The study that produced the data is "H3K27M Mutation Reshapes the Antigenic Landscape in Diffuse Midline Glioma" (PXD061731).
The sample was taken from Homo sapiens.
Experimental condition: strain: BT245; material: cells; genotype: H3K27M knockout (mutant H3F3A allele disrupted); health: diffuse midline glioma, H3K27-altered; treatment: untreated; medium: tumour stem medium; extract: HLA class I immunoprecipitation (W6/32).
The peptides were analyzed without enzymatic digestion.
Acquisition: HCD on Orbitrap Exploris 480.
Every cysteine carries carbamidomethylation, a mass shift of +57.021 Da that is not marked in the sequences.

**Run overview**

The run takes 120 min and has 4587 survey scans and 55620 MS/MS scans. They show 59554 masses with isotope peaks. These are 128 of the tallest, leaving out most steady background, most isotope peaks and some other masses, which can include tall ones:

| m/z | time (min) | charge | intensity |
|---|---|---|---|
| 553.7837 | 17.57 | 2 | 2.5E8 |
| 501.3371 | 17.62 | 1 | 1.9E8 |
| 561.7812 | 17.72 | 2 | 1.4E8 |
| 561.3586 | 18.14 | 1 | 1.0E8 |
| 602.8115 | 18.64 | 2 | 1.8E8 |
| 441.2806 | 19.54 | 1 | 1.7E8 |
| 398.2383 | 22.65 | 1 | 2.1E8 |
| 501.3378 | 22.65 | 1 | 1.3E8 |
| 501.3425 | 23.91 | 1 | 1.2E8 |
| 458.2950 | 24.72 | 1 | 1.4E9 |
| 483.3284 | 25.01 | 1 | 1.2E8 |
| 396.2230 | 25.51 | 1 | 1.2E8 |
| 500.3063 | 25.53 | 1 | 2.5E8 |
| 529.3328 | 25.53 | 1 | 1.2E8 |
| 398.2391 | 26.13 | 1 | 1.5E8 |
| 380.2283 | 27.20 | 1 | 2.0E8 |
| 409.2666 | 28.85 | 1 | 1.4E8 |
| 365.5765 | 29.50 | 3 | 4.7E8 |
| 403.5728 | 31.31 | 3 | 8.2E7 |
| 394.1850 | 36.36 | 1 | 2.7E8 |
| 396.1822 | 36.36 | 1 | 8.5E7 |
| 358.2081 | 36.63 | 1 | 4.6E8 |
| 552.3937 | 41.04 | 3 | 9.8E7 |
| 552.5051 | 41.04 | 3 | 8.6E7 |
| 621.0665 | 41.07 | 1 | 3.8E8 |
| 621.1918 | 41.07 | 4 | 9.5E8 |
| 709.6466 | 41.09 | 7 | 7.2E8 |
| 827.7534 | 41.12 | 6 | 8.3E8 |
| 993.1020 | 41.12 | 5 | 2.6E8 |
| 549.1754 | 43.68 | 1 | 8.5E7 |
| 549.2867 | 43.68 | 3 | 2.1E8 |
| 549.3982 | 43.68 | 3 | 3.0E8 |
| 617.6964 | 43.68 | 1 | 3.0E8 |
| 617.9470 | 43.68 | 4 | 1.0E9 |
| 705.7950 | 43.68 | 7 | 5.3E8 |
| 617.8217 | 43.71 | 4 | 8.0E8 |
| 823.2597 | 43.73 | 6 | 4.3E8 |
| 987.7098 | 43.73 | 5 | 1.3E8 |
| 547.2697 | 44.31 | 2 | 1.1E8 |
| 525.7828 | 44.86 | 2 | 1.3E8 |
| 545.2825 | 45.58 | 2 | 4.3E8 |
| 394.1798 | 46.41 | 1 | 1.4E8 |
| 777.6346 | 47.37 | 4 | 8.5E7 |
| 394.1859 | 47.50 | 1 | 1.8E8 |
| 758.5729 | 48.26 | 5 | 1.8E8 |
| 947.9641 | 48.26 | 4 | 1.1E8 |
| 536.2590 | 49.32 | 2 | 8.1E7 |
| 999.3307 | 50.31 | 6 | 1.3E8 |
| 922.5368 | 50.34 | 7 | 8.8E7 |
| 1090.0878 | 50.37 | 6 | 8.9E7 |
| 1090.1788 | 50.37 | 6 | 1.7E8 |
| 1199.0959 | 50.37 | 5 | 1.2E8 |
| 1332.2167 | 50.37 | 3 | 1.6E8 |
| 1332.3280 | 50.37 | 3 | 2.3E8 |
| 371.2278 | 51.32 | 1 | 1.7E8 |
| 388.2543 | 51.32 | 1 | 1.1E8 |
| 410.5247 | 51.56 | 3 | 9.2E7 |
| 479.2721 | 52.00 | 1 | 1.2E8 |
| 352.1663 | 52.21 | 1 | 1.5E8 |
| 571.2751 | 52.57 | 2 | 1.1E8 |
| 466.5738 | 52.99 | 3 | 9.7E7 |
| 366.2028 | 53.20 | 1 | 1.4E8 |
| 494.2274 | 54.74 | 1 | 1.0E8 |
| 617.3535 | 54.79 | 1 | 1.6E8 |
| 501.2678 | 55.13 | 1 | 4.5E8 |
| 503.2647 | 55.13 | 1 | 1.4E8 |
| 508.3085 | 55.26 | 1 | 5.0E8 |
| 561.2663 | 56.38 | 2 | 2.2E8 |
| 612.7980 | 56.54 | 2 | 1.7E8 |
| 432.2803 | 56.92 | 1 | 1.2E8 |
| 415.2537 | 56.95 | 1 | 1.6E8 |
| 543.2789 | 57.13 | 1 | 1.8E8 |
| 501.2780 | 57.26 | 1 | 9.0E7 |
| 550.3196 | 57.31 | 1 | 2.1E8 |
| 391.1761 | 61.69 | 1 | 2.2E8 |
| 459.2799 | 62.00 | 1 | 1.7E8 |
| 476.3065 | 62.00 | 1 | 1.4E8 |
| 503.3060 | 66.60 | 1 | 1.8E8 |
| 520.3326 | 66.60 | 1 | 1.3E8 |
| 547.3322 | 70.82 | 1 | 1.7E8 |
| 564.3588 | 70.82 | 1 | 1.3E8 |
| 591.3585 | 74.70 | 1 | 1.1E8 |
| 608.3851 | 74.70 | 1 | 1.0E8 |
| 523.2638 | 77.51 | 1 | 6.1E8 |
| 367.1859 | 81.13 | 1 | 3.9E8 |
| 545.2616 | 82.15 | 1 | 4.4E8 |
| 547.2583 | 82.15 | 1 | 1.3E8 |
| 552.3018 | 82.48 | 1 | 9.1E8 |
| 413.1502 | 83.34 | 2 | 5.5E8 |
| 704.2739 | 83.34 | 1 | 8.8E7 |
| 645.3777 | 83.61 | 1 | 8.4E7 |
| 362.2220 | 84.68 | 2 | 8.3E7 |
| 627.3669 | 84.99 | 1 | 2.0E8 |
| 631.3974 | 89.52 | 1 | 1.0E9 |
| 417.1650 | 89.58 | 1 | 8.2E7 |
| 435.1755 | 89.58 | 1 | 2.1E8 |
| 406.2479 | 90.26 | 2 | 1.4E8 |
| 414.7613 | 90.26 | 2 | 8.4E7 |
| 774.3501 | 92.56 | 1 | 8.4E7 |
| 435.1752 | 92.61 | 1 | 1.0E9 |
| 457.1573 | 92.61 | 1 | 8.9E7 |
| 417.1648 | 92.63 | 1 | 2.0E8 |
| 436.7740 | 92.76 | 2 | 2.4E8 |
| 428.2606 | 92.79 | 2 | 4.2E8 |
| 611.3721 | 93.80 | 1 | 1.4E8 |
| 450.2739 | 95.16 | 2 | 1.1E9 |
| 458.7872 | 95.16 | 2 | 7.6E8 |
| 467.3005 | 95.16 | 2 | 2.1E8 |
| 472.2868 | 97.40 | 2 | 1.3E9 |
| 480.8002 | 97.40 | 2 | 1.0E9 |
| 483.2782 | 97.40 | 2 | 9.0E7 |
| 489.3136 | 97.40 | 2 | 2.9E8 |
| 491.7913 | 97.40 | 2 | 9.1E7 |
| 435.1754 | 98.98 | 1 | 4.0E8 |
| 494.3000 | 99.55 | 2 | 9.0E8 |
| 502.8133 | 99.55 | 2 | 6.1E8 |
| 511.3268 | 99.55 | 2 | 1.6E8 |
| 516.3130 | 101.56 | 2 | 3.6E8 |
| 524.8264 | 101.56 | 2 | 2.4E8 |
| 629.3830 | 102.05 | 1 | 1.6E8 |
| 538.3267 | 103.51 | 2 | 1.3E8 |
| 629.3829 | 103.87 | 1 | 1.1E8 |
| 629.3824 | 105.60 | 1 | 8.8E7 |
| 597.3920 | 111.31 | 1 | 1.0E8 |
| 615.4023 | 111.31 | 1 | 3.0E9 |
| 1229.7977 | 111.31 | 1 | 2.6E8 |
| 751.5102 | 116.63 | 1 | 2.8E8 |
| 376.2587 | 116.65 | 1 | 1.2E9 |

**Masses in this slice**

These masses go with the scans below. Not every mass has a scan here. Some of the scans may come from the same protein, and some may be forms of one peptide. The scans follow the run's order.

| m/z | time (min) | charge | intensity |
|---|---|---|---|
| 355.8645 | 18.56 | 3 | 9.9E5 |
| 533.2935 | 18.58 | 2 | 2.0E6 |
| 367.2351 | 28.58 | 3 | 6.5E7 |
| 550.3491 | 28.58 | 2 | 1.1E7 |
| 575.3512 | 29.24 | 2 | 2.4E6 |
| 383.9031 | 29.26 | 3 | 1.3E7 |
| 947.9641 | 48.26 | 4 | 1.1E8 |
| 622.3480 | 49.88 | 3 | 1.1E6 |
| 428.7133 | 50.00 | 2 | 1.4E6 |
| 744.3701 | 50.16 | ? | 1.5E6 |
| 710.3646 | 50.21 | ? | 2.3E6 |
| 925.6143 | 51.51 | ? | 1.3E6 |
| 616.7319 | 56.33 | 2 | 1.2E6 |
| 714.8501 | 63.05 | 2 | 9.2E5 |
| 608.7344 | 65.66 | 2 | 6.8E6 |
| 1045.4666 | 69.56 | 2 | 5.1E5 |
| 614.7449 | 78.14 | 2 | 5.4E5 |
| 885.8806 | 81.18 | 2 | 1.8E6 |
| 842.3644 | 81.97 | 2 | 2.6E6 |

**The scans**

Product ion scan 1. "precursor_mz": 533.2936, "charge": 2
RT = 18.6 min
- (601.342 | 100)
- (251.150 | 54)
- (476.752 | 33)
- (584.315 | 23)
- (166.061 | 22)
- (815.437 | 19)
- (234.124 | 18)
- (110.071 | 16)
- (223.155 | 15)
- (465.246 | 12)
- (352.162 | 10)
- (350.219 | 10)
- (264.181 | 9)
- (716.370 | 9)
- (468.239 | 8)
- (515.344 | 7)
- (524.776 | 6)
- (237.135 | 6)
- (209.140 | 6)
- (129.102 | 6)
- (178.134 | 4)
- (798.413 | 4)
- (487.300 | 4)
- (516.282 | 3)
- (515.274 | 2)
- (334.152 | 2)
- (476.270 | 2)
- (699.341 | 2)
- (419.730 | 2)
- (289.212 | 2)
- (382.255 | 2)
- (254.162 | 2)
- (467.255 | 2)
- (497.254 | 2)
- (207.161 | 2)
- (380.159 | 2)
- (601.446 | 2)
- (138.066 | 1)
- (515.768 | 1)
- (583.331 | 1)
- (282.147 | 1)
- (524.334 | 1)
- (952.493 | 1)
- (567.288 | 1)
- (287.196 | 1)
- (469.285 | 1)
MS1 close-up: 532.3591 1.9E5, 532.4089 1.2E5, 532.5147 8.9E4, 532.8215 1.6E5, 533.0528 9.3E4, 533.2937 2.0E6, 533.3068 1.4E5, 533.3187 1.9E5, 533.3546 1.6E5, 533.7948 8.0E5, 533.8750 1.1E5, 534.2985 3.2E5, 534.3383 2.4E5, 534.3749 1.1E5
Labelled peaks:
- y5+, 601.342
- y6+ +D, 716.370
- y7+ +V, 815.437
- y8+ +H, 952.493
- y8++, 476.752
- b2+ +LH, 251.150
- b3+ +V, 350.219
- b4+ +D, 465.246
- y5-H2O+, 583.331
- y5-NH3+, 584.315
- y6-NH3+, 699.341
- y7-NH3+, 798.413
- y8-NH3++, 468.239
- a2+, 223.155
- prec-NH3++, 524.776
- internal HV-CO, 209.140
- internal HV, 237.135
- internal PR, 254.162
- internal HVD, 352.162
- internal PRK, 382.255
- internal PRKS, 469.285
- immonium H, 110.071
Proposed sequence: LHVDPRKSN (0.99)
Source protein: Lamina-associated polypeptide 2, isoforms beta/gamma (TMPO, P42167)

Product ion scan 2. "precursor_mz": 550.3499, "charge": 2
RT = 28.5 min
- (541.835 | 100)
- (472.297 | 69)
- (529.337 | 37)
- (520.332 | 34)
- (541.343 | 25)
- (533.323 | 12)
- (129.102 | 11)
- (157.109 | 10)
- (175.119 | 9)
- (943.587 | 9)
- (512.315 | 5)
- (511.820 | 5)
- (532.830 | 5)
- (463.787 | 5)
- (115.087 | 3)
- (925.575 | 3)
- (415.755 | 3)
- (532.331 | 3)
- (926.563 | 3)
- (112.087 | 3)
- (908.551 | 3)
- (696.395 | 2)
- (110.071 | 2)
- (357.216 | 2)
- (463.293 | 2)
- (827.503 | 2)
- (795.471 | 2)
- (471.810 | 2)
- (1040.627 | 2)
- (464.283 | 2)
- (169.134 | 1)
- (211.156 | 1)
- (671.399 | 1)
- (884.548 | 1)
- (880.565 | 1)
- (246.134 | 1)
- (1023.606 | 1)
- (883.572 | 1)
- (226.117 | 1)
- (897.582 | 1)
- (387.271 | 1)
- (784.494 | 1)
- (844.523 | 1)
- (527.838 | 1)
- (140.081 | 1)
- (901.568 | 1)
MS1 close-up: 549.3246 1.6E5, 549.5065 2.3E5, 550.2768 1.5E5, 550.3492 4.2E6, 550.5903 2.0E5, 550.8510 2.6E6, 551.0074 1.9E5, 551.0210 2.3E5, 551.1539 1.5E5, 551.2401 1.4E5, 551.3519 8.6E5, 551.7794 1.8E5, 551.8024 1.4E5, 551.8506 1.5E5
Labelled peaks:
- y1+ +R, 175.119
- y3+ +VL, 387.271
- y7+, 844.523
- y8+ +V, 943.587
- y8++, 472.297
- b6++, 357.216
- b8+ +VL, 925.575
- b8++, 463.293
- y1-H2O+, 157.109
- y8-NH3+, 926.563
- y8-NH3++, 463.787
- b6-NH3+, 696.395
- b7-NH3+, 795.471
- b8-NH3+, 908.551
- a8+, 897.582
- prec-H2O++, 541.343
- prec-NH3++, 541.835
- immonium R-NH3, 112.087
Proposed sequence: RVMGIRVLR (0.98)
Source protein: Exostosin-like 2 (EXTL2, Q9UBQ6)

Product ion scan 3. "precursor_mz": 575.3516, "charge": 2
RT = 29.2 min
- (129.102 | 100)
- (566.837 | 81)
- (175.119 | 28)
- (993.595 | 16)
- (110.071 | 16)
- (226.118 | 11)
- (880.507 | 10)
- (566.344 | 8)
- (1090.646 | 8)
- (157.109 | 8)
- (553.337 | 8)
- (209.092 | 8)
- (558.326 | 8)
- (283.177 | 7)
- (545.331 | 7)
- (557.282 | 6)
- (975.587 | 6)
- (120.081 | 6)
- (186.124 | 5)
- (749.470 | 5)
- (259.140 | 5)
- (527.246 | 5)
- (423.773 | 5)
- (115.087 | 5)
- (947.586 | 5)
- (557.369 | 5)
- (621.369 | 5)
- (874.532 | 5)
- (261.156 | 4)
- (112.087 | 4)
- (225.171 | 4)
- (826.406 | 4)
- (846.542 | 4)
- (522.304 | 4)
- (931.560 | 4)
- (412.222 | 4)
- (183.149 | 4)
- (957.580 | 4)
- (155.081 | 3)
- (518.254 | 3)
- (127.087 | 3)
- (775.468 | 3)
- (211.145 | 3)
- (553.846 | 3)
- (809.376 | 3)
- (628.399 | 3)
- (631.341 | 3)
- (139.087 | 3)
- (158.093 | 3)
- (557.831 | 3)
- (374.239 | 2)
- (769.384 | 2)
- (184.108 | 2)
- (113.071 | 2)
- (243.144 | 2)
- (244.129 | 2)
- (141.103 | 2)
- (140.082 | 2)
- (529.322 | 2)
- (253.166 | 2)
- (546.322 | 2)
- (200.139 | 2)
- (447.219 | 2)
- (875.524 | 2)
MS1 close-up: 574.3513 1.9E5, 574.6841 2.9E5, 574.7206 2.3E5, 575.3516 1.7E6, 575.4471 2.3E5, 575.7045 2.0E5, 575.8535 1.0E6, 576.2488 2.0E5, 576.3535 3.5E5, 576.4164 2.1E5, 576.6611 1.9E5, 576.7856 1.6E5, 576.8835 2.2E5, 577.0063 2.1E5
Labelled peaks:
- y1+ +R, 175.119
- y4+ +FVT, 522.304
- y5+ +V, 621.369
- y6+ +K, 749.470
- y7+ +M, 880.507
- y8+ +L, 993.595
- b4+, 529.322
- b5+ +V, 628.399
- b6+ +F, 775.468
- b7+ +V, 874.532
- b8+ +T, 975.587
- y1-H2O+, 157.109
- y1-NH3+, 158.093
- y2-NH3+, 259.140
- b2-NH3+, 253.166
- b8-H2O+, 957.580
- a7+, 846.542
- a8+, 947.586
- prec-H2O++, 566.344
- prec-NH3++, 566.837
- immonium R-NH3, 112.087
- immonium F, 120.081
Proposed sequence: RLMKVFVTR (0.99)
Source protein: Glyoxylate reductase/hydroxypyruvate reductase (GRHPR, Q9UBQ7)

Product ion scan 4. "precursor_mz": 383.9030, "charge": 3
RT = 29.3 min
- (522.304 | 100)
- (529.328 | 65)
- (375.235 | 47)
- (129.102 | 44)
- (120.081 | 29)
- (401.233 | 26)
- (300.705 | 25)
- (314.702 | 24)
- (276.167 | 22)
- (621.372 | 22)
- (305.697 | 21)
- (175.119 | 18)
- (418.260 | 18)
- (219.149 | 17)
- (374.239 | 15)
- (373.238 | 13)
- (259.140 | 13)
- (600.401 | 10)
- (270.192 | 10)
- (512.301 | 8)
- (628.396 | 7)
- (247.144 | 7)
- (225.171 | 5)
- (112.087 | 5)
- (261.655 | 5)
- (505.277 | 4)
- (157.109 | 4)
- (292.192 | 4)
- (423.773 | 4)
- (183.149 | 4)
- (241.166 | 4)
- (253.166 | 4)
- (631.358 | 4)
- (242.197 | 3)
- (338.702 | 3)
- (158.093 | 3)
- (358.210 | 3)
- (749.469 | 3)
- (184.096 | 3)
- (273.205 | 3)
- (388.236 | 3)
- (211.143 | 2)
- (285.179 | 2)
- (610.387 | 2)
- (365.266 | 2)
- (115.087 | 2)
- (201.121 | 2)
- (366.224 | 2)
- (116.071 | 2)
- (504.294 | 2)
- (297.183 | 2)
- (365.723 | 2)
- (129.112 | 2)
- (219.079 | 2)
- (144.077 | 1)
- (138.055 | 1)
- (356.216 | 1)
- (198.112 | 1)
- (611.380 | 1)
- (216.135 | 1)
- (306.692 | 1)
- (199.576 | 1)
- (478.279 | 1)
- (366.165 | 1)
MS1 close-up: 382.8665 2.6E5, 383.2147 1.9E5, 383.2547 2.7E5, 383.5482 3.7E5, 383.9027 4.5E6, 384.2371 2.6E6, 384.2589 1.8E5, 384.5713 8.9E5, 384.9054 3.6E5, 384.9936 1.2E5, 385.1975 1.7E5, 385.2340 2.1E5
Same neutral mass as scan 3, at another charge and at about the same time. Shared peaks include scan 3's b4+, b5+, y1+, y4+, y5+ and y6+.
Labelled peaks:
- y1+ +R, 175.119
- y2+ +T, 276.167
- y3+ +V, 375.235
- y4+ +F, 522.304
- y4++, 261.655
- y5+ +V, 621.372
- y6+ +K, 749.469
- b2+ +RL, 270.192
- b3+ +M, 401.233
- b3++, 201.121
- b4+ +K, 529.328
- b5+ +V, 628.396
- b5++, 314.702
- b6++ +F, 388.236
- y1-H2O+, 157.109
- y1-NH3+, 158.093
- y2-NH3+, 259.140
- y3-NH3+, 358.210
- y4-H2O+, 504.294
- y4-NH3+, 505.277
- b2-NH3+, 253.166
- b4-NH3+, 512.301
- b5-H2O+, 610.387
- b5-H2O++, 305.697
- a1+, 129.112
- a2+, 242.197
- a3+, 373.238
- a5+, 600.401
- internal VF-CO, 219.149
- internal VF, 247.144
- immonium R-NH3, 112.087
- immonium F, 120.081
Proposed sequence: RLMKVFVTR (0.99)
Source protein: Glyoxylate reductase/hydroxypyruvate reductase (GRHPR, Q9UBQ7)

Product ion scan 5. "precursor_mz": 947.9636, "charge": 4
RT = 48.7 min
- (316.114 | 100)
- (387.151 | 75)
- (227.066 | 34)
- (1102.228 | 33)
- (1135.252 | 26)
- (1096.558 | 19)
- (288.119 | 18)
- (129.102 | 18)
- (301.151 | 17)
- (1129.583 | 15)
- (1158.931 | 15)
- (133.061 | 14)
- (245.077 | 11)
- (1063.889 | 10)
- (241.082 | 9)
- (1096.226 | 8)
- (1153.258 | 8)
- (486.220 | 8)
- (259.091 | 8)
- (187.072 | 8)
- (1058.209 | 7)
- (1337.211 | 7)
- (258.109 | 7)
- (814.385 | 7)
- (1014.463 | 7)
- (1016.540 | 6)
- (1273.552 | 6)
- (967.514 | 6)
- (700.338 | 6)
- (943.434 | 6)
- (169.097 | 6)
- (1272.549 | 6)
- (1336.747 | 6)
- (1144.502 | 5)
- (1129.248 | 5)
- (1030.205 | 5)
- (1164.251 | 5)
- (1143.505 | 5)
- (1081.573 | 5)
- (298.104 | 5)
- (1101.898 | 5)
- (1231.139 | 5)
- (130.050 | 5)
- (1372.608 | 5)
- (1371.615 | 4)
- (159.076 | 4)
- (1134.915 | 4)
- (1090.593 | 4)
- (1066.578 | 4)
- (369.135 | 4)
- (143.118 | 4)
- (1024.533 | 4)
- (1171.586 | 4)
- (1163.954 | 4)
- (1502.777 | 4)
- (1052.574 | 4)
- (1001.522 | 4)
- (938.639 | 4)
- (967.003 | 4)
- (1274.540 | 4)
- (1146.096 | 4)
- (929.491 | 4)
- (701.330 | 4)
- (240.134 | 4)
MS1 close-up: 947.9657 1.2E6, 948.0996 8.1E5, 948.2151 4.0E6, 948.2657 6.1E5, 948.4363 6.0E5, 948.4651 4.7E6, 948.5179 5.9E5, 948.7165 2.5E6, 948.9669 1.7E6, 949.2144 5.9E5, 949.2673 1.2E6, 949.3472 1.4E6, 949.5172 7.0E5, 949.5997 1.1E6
Labelled peaks: none made
Proposed sequence: no confident match

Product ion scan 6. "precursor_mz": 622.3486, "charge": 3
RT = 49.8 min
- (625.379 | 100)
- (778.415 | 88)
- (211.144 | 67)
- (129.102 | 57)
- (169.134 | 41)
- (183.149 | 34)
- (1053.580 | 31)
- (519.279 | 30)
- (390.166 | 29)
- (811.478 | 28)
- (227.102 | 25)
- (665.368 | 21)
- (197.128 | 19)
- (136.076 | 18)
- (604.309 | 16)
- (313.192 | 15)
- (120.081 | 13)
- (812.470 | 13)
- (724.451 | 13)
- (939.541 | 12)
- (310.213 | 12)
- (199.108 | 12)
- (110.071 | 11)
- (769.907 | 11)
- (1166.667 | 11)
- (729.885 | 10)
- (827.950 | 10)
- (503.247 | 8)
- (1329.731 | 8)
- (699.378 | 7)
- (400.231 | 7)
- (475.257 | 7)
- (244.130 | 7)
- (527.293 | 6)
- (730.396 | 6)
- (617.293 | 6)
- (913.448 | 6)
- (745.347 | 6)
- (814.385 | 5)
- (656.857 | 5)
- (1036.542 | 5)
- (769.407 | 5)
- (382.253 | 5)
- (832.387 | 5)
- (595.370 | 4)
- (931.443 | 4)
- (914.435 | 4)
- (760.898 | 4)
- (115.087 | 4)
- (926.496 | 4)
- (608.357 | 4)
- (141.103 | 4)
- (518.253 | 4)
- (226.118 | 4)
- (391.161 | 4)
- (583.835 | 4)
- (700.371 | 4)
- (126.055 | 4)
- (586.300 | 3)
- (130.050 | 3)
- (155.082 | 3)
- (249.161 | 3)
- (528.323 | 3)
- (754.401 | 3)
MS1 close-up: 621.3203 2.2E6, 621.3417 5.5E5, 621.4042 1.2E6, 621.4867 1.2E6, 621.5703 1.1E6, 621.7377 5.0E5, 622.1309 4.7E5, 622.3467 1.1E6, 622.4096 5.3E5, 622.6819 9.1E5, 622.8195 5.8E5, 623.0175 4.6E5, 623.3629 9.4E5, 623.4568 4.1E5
Labelled peaks:
- y3+ +PAG, 244.130
- y4+ +R, 400.231
- y5+ +K, 528.323
- y6+ +P, 625.379
- y6++, 313.192
- y7+ +V, 724.451
- y8+ +S, 811.478
- y9+ +Q, 939.541
- y10+ +N, 1053.580
- y10++, 527.293
- y11+ +I, 1166.667
- y11++, 583.835
- y12+ +Y, 1329.731
- y12++, 665.368
- y13++ +E, 729.885
- y14++ +P, 778.415
- y14+++, 519.279
- y15++ +V, 827.950
- b2+ +LP, 211.144
- b3+ +V, 310.213
- b6+ +PEY, 699.378
- b8+ +IN, 926.496
- y3-H2O+, 226.118
- y6-NH3+, 608.357
- y12-NH3++, 656.857
- y14-H2O++, 769.407
- y14-NH3++, 769.907
- b9-H2O+, 1036.542
- a2+, 183.149
- internal PV-CO, 169.134
- internal PV, 197.128
- internal PE-CO, 199.108
- internal PE, 227.102
- internal PKR, 382.253
- internal PEY, 390.166
- internal PEYI, 503.247
- internal PEYIN, 617.293
- internal PEYINQ, 745.347
- immonium Y, 136.076
Proposed sequence: LPVPEYINQSVPKRPAG (0.99)
Source protein: Epidermal growth factor receptor (EGFR, P00533)

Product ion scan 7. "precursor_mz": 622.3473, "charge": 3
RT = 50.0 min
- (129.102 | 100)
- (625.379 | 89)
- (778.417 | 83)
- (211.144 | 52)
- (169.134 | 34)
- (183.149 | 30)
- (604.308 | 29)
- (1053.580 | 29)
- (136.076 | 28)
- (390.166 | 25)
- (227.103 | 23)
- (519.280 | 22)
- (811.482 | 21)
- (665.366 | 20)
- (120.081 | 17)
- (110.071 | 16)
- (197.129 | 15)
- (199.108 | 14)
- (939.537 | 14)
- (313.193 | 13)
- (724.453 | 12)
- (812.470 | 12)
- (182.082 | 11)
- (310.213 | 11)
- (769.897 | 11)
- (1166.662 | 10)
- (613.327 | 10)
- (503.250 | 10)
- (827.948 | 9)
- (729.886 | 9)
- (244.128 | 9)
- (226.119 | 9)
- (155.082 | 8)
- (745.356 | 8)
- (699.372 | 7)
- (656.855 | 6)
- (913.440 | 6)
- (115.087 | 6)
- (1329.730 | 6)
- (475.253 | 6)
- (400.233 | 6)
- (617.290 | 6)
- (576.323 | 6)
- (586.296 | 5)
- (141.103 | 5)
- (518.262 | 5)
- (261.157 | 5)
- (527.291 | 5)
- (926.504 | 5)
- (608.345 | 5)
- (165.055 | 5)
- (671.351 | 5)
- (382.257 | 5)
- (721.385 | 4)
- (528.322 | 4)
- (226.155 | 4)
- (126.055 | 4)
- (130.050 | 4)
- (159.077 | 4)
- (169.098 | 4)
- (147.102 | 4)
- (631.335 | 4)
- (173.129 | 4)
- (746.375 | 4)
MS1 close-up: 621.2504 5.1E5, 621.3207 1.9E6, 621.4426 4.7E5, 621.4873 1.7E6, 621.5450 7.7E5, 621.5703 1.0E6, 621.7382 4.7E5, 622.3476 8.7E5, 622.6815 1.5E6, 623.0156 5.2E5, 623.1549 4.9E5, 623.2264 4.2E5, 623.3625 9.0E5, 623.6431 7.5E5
Same precursor as scan 6 and at about the same time. Recurring here: that scan's y10++, y11+, y12+, y12++, y13++, y14++, y14+++ and y15++.
Labelled peaks:
- y3+ +PAG, 244.128
- y4+ +R, 400.233
- y5+ +K, 528.322
- y6+ +P, 625.379
- y6++, 313.193
- y7+ +V, 724.453
- y8+ +S, 811.482
- y9+ +Q, 939.537
- y10+ +N, 1053.580
- y10++, 527.291
- y11+ +I, 1166.662
- y12+ +Y, 1329.730
- y12++, 665.366
- y13++ +E, 729.886
- y14++ +P, 778.417
- y14+++, 519.280
- y15++ +V, 827.948
- b2+ +LP, 211.144
- b3+ +V, 310.213
- b6+ +PEY, 699.372
- b8+ +IN, 926.504
- y3-H2O+, 226.119
- y6-NH3+, 608.345
- y12-NH3++, 656.855
- y13-NH3++, 721.385
- y14-NH3++, 769.897
- a2+, 183.149
- internal PA-CO, 141.103
- internal PA, 169.098
- internal PV-CO, 169.134
- internal PV, 197.129
- internal PE-CO, 199.108
- internal PK, 226.155
- internal PE, 227.103
- internal PKR, 382.257
- internal PEY, 390.166
- internal PEYI, 503.250
- internal PEYIN, 617.290
- internal PEYINQ, 745.356
- immonium Y, 136.076
Proposed sequence: LPVPEYINQSVPKRPAG (0.99)
Source protein: Epidermal growth factor receptor (EGFR, P00533)

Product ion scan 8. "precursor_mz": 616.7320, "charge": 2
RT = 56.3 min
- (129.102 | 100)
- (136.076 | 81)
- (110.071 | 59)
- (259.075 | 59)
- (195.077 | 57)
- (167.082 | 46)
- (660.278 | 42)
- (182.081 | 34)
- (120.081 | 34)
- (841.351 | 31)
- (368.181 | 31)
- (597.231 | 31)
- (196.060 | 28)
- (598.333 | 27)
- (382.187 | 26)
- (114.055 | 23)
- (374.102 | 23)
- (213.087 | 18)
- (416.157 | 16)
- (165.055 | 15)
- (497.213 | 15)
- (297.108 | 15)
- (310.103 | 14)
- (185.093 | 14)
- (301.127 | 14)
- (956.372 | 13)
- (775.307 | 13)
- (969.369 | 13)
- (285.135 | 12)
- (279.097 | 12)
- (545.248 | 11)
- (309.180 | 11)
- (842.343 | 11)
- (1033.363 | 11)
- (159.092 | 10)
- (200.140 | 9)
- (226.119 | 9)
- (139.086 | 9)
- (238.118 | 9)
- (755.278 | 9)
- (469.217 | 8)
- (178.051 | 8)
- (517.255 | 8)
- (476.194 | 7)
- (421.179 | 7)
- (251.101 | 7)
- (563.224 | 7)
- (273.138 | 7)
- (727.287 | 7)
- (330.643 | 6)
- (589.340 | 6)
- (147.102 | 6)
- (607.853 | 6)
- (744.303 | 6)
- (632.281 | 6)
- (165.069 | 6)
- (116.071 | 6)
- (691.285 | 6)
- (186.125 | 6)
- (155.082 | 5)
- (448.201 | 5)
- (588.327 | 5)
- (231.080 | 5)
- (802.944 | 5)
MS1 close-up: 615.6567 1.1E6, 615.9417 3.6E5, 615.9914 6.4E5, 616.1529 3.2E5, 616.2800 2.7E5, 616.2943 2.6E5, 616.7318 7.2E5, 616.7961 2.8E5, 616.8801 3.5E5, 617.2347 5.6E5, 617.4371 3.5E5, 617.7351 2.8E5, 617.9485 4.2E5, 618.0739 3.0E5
Labelled peaks:
- y1+ +Y, 182.081
- y2+ +D, 297.108
- y4+ +HY, 597.231
- y5+ +F, 744.303
- y6+ +P, 841.351
- y6++, 421.179
- y7+ +D, 956.372
- y2-H2O+, 279.097
- b2-CH4SO+, 213.087
- b2-H2O+, 259.075
- b3-H2O+, 374.102
- b6-H2O+, 755.278
- b8-H2O+, 1033.363
- internal PFH, 382.187
- internal HYD, 416.157
- internal FHY, 448.201
- internal DPFH, 497.213
- internal PFHY, 545.248
- internal FHYD, 563.224
- internal PFHYD, 660.278
- immonium H, 110.071
- immonium F, 120.081
- immonium Y, 136.076
Proposed sequence: EM[Oxidation]DPFHYDY (0.99)
Source protein: FXYD domain-containing ion transport regulator 6 (FXYD6, Q9H0Q3)

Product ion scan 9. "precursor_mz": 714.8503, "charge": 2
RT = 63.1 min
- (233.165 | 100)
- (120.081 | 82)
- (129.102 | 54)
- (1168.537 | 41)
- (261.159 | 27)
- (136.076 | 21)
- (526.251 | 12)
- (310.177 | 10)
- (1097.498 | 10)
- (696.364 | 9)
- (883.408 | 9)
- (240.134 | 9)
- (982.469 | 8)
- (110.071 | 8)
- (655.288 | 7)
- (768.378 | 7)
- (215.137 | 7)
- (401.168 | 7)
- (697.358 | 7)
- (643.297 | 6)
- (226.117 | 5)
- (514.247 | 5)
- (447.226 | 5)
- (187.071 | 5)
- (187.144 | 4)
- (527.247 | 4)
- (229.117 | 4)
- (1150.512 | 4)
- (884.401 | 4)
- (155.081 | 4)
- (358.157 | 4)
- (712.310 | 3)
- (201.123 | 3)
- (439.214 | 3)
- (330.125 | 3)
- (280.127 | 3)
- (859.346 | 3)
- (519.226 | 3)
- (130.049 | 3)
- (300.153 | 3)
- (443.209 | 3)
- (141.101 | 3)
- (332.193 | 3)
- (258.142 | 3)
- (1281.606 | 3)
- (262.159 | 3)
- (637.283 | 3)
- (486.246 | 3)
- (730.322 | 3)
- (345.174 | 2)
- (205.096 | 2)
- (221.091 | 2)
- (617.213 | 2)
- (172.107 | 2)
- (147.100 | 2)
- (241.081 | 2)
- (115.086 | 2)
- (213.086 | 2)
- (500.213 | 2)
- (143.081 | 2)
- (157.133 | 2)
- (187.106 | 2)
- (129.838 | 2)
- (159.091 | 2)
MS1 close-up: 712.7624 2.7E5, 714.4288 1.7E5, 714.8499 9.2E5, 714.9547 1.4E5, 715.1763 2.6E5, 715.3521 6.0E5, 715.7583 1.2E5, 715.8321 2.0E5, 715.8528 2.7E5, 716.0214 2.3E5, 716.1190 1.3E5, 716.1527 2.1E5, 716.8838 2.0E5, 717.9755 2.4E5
Labelled peaks:
- y2+ +KY, 310.177
- y3+ +E, 439.214
- y4+ +S, 526.251
- y5+ +E, 655.288
- y6+ +L, 768.378
- y7+ +D, 883.408
- y8+ +V, 982.469
- y9+ +D, 1097.498
- y10+ +A, 1168.537
- y11+ +I, 1281.606
- b2+ +FI, 261.159
- b3+ +A, 332.193
- b4+ +D, 447.226
- y5-H2O+, 637.283
- y10-H2O+, 1150.512
- b6-H2O+, 643.297
- a2+, 233.165
- internal AD, 187.071
- internal DL-CO, 201.123
- internal DL, 229.117
- internal EK-H2O, 240.134
- internal EK, 258.142
- internal IAD, 300.153
- internal SEK, 345.174
- internal ADVD, 401.168
- immonium F, 120.081
- immonium Y, 136.076
Proposed sequence: FIADVDLESEKY (0.99)
Source protein: Sphingosine kinase 1 (SPHK1, Q9NYA1)

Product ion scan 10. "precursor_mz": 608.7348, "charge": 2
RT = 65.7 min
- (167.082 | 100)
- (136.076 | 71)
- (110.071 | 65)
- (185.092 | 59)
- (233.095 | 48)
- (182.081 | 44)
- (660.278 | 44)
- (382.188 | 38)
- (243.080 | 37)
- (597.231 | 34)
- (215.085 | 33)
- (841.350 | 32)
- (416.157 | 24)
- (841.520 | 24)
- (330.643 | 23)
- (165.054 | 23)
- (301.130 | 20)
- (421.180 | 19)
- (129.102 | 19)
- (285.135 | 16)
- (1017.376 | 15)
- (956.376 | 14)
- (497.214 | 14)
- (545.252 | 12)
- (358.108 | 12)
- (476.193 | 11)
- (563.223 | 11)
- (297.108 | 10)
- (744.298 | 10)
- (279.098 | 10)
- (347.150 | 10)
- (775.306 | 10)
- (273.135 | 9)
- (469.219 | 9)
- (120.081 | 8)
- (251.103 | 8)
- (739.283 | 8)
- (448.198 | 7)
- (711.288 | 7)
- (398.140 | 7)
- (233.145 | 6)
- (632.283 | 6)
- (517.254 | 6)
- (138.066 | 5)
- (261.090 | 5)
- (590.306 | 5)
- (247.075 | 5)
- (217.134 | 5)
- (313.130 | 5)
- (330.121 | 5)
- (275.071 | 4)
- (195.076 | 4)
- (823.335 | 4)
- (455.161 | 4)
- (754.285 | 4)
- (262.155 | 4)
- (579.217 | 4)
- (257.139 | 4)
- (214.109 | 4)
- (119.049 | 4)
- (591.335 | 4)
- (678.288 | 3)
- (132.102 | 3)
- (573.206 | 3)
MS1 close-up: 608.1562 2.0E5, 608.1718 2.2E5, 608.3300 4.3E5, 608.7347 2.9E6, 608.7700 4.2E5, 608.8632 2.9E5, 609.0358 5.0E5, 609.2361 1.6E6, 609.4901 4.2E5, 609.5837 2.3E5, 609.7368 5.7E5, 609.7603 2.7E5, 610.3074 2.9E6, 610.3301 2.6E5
Against scan 8, this peptide measures about 15.99 Da lighter. Recurring here: that scan's y1+, y2+, y4+, y5+, y6+, y6++ and y7+.
Labelled peaks:
- y1+ +Y, 182.081
- y2+ +D, 297.108
- y4+ +HY, 597.231
- y5+ +F, 744.298
- y6+ +P, 841.350
- y6++, 421.180
- y7+ +D, 956.376
- b2+ +EM, 261.090
- y2-H2O+, 279.098
- y4-H2O+, 579.217
- y6-H2O+, 823.335
- b2-H2O+, 243.080
- b3-H2O+, 358.108
- b4-H2O+, 455.161
- b6-H2O+, 739.283
- b8-H2O+, 1017.376
- a2+, 233.095
- internal MD, 247.075
- internal FH-CO, 257.139
- internal HY-CO, 273.135
- internal FH, 285.135
- internal HY, 301.130
- internal PFH, 382.188
- internal HYD, 416.157
- internal FHY, 448.198
- internal DPFH, 497.214
- internal PFHY, 545.252
- internal FHYD, 563.223
- internal PFHYD, 660.278
- immonium H, 110.071
- immonium F, 120.081
- immonium Y, 136.076
Proposed sequence: EMDPFHYDY (0.99)
Source protein: FXYD domain-containing ion transport regulator 6 (FXYD6, Q9H0Q3)

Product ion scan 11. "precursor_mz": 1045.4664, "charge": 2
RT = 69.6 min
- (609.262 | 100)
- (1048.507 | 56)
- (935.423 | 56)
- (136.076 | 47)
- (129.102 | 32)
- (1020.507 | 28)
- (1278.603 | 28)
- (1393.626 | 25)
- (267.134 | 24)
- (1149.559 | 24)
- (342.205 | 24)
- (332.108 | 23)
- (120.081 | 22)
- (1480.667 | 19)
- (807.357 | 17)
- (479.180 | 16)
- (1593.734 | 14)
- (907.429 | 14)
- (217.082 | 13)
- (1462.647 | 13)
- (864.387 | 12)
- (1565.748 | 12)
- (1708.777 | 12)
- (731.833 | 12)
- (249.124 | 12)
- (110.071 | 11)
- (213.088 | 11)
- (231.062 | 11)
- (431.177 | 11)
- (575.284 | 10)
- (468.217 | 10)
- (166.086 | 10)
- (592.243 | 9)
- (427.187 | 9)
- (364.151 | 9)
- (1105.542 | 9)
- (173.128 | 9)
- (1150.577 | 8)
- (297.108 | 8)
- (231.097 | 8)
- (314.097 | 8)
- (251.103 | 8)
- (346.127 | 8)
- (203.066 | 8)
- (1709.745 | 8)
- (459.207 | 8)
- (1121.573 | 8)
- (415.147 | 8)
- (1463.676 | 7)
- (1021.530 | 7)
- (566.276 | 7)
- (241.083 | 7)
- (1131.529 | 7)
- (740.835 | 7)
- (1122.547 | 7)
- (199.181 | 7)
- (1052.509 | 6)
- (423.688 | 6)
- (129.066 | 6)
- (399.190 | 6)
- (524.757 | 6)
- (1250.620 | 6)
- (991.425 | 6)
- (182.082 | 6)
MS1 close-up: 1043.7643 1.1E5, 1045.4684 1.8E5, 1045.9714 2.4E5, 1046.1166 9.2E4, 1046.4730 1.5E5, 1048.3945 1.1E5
Labelled peaks:
- y1+ +F, 166.086
- y2+ +T, 267.134
- b5+, 609.262
- b7+ +PT, 807.357
- b8+ +G, 864.387
- b9+ +A, 935.423
- b9++, 468.217
- b10+ +L, 1048.507
- b10++, 524.757
- b11+ +T, 1149.559
- b11++, 575.284
- b12+ +E, 1278.603
- b13+ +D, 1393.626
- b14+ +S, 1480.667
- b14++, 740.835
- b15+ +I, 1593.734
- b16+ +D, 1708.777
- y2-H2O+, 249.124
- y3-H2O+, 364.151
- y4-H2O+, 479.180
- y14-H2O+, 1463.676
- b5-NH3+, 592.243
- b9-H2O++, 459.207
- b11-H2O+, 1131.529
- b11-H2O++, 566.276
- b14-H2O+, 1462.647
- b14-H2O++, 731.833
- a9+, 907.429
- a10+, 1020.507
- a15+, 1565.748
- internal GA, 129.066
- internal SD, 203.066
- internal DP, 213.088
- internal DT, 217.082
- internal DD, 231.062
- internal TE, 231.097
- internal YS, 251.103
- internal EDS-H2O, 314.097
- internal EDS, 332.108
- internal TED, 346.127
- internal DSID, 431.177
- immonium F, 120.081
- immonium Y, 136.076
Proposed sequence: RYSSDPTGALTEDSIDDTF (0.99)
Source protein: Epidermal growth factor receptor (EGFR, P00533)

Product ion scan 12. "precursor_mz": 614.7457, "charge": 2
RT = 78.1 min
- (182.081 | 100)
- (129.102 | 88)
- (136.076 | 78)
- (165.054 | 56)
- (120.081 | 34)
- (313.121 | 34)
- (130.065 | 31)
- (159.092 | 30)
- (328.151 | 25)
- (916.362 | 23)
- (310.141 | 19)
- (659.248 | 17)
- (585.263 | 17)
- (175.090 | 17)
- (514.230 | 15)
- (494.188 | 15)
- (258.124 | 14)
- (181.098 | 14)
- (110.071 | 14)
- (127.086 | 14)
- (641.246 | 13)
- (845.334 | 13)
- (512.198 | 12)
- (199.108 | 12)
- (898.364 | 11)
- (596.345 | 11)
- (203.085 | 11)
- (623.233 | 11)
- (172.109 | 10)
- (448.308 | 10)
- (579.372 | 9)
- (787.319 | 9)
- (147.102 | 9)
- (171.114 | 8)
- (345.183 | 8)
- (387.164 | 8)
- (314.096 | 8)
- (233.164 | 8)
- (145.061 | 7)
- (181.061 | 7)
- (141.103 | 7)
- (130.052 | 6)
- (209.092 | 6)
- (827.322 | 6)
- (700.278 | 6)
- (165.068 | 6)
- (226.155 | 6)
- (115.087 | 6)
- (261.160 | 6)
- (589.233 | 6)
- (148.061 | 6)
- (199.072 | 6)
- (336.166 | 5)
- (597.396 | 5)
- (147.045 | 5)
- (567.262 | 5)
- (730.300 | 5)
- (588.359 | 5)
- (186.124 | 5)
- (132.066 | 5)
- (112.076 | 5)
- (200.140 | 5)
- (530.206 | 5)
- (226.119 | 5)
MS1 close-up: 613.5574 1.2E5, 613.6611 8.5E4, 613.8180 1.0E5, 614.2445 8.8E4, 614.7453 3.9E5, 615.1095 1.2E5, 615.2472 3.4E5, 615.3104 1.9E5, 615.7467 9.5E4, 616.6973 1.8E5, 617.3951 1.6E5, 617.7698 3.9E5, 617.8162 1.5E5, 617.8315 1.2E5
Labelled peaks:
- y1+ +Y, 182.081
- y2+ +M, 313.121
- b5+, 530.206
- b6+ +E, 659.248
- b7+ +W, 845.334
- b8+ +A, 916.362
- b2-H2O+, 199.072
- b3-H2O+, 314.096
- b5-H2O+, 512.198
- b6-H2O+, 641.246
- b7-H2O+, 827.322
- b8-H2O+, 898.364
- internal PTE-H2O, 310.141
- internal PTE, 328.151
- internal EWA, 387.164
- internal PTEW, 514.230
- internal PTEWA, 585.263
- immonium Y, 136.076
- immonium W, 159.092
Proposed sequence: ESDPTEWAMY (0.99)
Source protein: Cysteine dioxygenase type 1 (CDO1, Q16878)

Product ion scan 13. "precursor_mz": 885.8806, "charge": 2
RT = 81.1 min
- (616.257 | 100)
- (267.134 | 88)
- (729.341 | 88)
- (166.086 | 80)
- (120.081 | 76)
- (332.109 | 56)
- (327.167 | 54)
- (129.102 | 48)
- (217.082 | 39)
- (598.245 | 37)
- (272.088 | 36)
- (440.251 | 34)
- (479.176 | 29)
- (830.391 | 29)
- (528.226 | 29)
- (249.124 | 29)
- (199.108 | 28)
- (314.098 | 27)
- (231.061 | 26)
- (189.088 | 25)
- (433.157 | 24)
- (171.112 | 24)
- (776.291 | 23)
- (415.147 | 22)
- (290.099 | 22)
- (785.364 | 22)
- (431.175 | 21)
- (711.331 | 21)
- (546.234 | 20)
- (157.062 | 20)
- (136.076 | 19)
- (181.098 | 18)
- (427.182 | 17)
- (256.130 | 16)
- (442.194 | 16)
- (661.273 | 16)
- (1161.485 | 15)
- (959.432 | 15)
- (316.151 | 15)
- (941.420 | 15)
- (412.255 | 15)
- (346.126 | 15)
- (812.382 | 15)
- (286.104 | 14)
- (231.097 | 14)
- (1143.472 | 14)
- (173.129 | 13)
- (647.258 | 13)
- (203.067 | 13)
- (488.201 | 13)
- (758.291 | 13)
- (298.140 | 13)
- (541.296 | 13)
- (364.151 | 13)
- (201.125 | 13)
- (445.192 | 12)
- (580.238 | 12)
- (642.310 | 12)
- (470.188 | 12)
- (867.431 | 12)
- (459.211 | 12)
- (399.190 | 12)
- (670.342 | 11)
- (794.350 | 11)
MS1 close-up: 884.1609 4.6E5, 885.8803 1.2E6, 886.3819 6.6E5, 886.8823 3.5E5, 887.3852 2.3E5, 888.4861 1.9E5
Compared with scan 11, the neutral mass is about 319.17 Da lighter. Recurring here: scan 11's y1+ and y2+. Shifted by that mass: that scan's b5+ to 290.099 (b3+ here), b9+ to 616.257 (b7+ here), b10+ to 729.341 (b8+ here), b11+ to 830.391 (b9+ here), b12+ to 959.432 (b10+ here).
Labelled peaks:
- y1+ +F, 166.086
- y2+ +T, 267.134
- b3+ +SSD, 290.099
- b5+ +PT, 488.201
- b7+ +GA, 616.257
- b8+ +L, 729.341
- b9+ +T, 830.391
- b10+ +E, 959.432
- b12+ +DS, 1161.485
- y2-H2O+, 249.124
- y3-H2O+, 364.151
- y4-H2O+, 479.176
- b2-H2O+, 157.062
- b3-H2O+, 272.088
- b5-H2O+, 470.188
- b7-H2O+, 598.245
- b8-H2O+, 711.331
- b9-H2O+, 812.382
- b10-H2O+, 941.420
- b12-H2O+, 1143.472
- internal PT-CO, 171.112
- internal SI-CO, 173.129
- internal PT-H2O, 181.098
- internal DT-CO, 189.088
- internal PT, 199.108
- internal SI, 201.125
- internal SD, 203.067
- internal DT, 217.082
- internal DD, 231.061
- internal TE, 231.097
- internal PTG, 256.130
- internal DSI-H2O, 298.140
- internal EDS-H2O, 314.098
- internal DSI, 316.151
- internal PTGA, 327.167
- internal EDS, 332.109
- internal TED, 346.126
- internal DSID, 431.175
- internal TEDS, 433.157
- internal PTGAL, 440.251
- internal EDSI, 445.192
- internal LTED, 459.211
- internal PTGALT, 541.296
- immonium F, 120.081
Proposed sequence: SSDPTGALTEDSIDDTF (0.99)
Source protein: Epidermal growth factor receptor (EGFR, P00533)

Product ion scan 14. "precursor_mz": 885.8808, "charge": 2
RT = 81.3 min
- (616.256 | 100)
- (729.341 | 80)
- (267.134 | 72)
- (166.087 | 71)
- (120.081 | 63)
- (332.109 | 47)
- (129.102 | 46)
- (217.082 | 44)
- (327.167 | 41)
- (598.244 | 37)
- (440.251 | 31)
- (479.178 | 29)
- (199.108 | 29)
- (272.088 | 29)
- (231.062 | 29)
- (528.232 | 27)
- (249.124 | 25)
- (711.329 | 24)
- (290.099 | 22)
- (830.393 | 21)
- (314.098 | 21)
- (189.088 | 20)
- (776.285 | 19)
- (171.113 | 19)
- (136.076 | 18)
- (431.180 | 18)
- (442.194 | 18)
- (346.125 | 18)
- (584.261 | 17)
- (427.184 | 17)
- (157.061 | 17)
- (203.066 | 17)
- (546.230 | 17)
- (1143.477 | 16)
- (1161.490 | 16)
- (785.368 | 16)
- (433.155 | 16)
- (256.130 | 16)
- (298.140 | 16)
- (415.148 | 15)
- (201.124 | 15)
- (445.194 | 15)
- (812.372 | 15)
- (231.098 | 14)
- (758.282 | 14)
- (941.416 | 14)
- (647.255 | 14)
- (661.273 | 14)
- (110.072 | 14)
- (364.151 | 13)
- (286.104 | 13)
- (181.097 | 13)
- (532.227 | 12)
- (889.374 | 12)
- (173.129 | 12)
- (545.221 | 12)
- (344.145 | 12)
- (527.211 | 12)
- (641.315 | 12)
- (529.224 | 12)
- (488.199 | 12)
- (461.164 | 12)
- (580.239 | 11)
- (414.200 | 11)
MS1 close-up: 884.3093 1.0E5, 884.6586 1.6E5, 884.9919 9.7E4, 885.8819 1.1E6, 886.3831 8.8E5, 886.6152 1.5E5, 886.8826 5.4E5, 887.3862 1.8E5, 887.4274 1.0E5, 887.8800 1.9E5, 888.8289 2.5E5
Same precursor as scan 13 and at about the same time. Shared peaks include that scan's b3+, b5+, b7+, b8+, b9+, b12+, y1+ and y2+.
Labelled peaks:
- y1+ +F, 166.087
- y2+ +T, 267.134
- b3+ +SSD, 290.099
- b5+ +PT, 488.199
- b6+ +G, 545.221
- b7+ +A, 616.256
- b8+ +L, 729.341
- b9+ +T, 830.393
- b12+ +EDS, 1161.490
- y2-H2O+, 249.124
- y3-H2O+, 364.151
- y4-H2O+, 479.178
- b2-H2O+, 157.061
- b3-H2O+, 272.088
- b6-H2O+, 527.211
- b7-H2O+, 598.244
- b8-H2O+, 711.329
- b9-H2O+, 812.372
- b10-H2O+, 941.416
- b12-H2O+, 1143.477
- internal PT-CO, 171.113
- internal SI-CO, 173.129
- internal PT-H2O, 181.097
- internal DT-CO, 189.088
- internal PT, 199.108
- internal SI, 201.124
- internal SD, 203.066
- internal DT, 217.082
- internal DD, 231.062
- internal TE, 231.098
- internal PTG, 256.130
- internal EDS-H2O, 314.098
- internal PTGA, 327.167
- internal EDS, 332.109
- internal IDD, 344.145
- internal TED, 346.125
- internal DSID, 431.180
- internal TEDS, 433.155
- internal PTGAL, 440.251
- internal EDSI, 445.194
- immonium F, 120.081
Proposed sequence: SSDPTGALTEDSIDDTF (0.99)
Source protein: Epidermal growth factor receptor (EGFR, P00533)

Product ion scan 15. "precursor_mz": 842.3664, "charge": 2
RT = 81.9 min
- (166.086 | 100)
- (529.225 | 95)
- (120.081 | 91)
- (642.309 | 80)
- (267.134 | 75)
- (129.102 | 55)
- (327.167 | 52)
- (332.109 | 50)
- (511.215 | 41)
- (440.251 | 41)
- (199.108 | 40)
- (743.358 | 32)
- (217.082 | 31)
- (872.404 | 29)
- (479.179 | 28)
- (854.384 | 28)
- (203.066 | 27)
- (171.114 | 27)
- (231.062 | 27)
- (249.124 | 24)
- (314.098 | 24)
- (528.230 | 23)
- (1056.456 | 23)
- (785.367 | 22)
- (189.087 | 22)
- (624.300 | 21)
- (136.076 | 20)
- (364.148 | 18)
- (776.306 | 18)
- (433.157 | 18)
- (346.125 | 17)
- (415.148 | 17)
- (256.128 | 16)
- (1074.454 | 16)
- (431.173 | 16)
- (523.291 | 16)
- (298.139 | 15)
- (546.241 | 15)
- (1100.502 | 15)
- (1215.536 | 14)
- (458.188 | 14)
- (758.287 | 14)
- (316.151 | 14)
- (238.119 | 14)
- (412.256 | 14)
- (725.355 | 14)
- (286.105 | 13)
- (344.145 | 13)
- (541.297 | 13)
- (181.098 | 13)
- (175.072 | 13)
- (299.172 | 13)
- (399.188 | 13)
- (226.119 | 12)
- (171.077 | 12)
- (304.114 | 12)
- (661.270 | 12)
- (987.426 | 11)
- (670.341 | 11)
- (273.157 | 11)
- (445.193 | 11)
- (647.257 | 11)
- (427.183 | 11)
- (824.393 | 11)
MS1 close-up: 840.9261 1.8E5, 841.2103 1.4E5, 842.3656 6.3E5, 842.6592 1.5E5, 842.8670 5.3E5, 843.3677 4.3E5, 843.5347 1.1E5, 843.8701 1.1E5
Relative to scan 13, this peptide measures about 87.03 Da lighter. Recurring here: that scan's y1+ and y2+. Shifted by that mass: scan 13's b3+ to 203.066 (b2+ here), b7+ to 529.225 (b6+ here), b8+ to 642.309 (b7+ here), b9+ to 743.358 (b8+ here), b10+ to 872.404 (b9+ here).
Labelled peaks:
- y1+ +F, 166.086
- y2+ +T, 267.134
- b2+ +SD, 203.066
- b5+ +PTG, 458.188
- b6+ +A, 529.225
- b7+ +L, 642.309
- b8+ +T, 743.358
- b9+ +E, 872.404
- b10+ +D, 987.426
- b11+ +S, 1074.454
- y2-H2O+, 249.124
- y3-H2O+, 364.148
- y4-H2O+, 479.179
- b6-H2O+, 511.215
- b7-H2O+, 624.300
- b9-H2O+, 854.384
- b11-H2O+, 1056.456
- a2+, 175.072
- internal PT-CO, 171.114
- internal PT-H2O, 181.098
- internal DT-CO, 189.087
- internal PT, 199.108
- internal DT, 217.082
- internal DD, 231.062
- internal PTG-H2O, 238.119
- internal PTG, 256.128
- internal DSI-H2O, 298.139
- internal EDS-H2O, 314.098
- internal DSI, 316.151
- internal PTGA, 327.167
- internal EDS, 332.109
- internal IDD, 344.145
- internal TED, 346.125
- internal TEDS, 433.157
- internal PTGAL, 440.251
- internal EDSI, 445.193
- internal PTGALT, 541.297
- immonium F, 120.081
Proposed sequence: SDPTGALTEDSIDDTF (0.98)
Source protein: Epidermal growth factor receptor (EGFR, P00533)

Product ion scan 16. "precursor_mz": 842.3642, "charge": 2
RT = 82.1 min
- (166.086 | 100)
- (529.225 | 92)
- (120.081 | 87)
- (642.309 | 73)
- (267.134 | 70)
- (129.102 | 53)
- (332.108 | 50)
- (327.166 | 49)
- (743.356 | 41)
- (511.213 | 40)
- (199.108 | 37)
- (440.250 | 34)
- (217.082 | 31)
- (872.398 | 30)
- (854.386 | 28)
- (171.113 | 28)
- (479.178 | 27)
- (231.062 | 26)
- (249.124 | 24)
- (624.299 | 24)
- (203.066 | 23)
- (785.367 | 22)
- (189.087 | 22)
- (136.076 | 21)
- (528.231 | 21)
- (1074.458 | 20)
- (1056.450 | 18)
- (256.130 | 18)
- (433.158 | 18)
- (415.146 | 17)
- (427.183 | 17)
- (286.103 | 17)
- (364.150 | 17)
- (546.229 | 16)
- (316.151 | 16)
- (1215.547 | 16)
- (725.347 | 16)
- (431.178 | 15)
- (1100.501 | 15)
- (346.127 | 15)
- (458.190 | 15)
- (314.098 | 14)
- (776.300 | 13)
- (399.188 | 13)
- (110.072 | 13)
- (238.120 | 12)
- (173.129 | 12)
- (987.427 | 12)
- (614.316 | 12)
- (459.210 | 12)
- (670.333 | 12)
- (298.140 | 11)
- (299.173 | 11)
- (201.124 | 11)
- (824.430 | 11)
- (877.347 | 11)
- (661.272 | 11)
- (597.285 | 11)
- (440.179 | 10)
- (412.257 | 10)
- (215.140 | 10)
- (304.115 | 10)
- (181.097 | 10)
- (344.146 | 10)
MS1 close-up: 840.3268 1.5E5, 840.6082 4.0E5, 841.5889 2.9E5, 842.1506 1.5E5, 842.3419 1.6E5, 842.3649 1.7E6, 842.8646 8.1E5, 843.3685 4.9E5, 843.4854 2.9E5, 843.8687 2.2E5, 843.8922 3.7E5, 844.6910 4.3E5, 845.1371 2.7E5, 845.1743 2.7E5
Same precursor as scan 15 and at about the same time. Recurring here: scan 15's b6+, b7+, b8+, b9+, b10+, b11+, y1+ and y2+.
Labelled peaks:
- y1+ +F, 166.086
- y2+ +T, 267.134
- b2+ +SD, 203.066
- b5+ +PTG, 458.190
- b6+ +A, 529.225
- b7+ +L, 642.309
- b8+ +T, 743.356
- b9+ +E, 872.398
- b10+ +D, 987.427
- b11+ +S, 1074.458
- y2-H2O+, 249.124
- y3-H2O+, 364.150
- y4-H2O+, 479.178
- b5-H2O+, 440.179
- b6-H2O+, 511.213
- b7-H2O+, 624.299
- b8-H2O+, 725.347
- b9-H2O+, 854.386
- b11-H2O+, 1056.450
- a7+, 614.316
- internal PT-CO, 171.113
- internal SI-CO, 173.129
- internal PT-H2O, 181.097
- internal DT-CO, 189.087
- internal PT, 199.108
- internal SI, 201.124
- internal LT, 215.140
- internal DT, 217.082
- internal DD, 231.062
- internal PTG-H2O, 238.120
- internal PTG, 256.130
- internal DSI-H2O, 298.140
- internal EDS-H2O, 314.098
- internal DSI, 316.151
- internal PTGA, 327.166
- internal EDS, 332.108
- internal IDD, 344.146
- internal TED, 346.127
- internal DSID, 431.178
- internal TEDS, 433.158
- internal PTGAL, 440.250
- internal LTED, 459.210
- immonium F, 120.081
Proposed sequence: SDPTGALTEDSIDDTF (0.98)
Source protein: Epidermal growth factor receptor (EGFR, P00533)

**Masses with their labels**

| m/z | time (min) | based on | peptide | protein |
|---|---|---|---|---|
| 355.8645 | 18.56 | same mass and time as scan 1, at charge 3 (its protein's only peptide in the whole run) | LHVDPRKSN | TMPO (rests on one peptide) |
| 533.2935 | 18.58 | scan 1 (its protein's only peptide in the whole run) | LHVDPRKSN | TMPO (rests on one peptide) |
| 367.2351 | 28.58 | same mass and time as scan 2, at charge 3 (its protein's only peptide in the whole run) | RVMGIRVLR | EXTL2 (rests on one peptide) |
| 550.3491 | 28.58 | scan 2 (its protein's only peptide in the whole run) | RVMGIRVLR | EXTL2 (rests on one peptide) |
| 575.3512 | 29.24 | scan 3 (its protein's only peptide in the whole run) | RLMKVFVTR | GRHPR (rests on one peptide) |
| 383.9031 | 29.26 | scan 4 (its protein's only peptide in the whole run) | RLMKVFVTR | GRHPR (rests on one peptide) |
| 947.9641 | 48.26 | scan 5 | no label | - |
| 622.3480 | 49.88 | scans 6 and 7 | LPVPEYINQSVPKRPAG | EGFR |
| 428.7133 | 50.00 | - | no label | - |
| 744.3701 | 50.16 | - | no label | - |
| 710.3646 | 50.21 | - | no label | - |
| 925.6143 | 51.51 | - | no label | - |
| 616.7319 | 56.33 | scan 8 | EM[Oxidation]DPFHYDY | FXYD6 |
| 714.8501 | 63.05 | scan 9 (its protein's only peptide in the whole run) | FIADVDLESEKY | SPHK1 (rests on one peptide) |
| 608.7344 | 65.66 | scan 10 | EMDPFHYDY | FXYD6 |
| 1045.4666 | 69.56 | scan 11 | RYSSDPTGALTEDSIDDTF | EGFR |
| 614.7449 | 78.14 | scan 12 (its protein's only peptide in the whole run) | ESDPTEWAMY | CDO1 (rests on one peptide) |
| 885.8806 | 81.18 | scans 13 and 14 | SSDPTGALTEDSIDDTF | EGFR |
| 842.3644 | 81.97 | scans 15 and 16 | SDPTGALTEDSIDDTF | EGFR |

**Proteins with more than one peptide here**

- Scans 6, 7, 11, 13, 14, 15 and 16: 4 peptides of Epidermal growth factor receptor (EGFR, P00533). These scans cover residues 1068-1103 of its 1210 residues.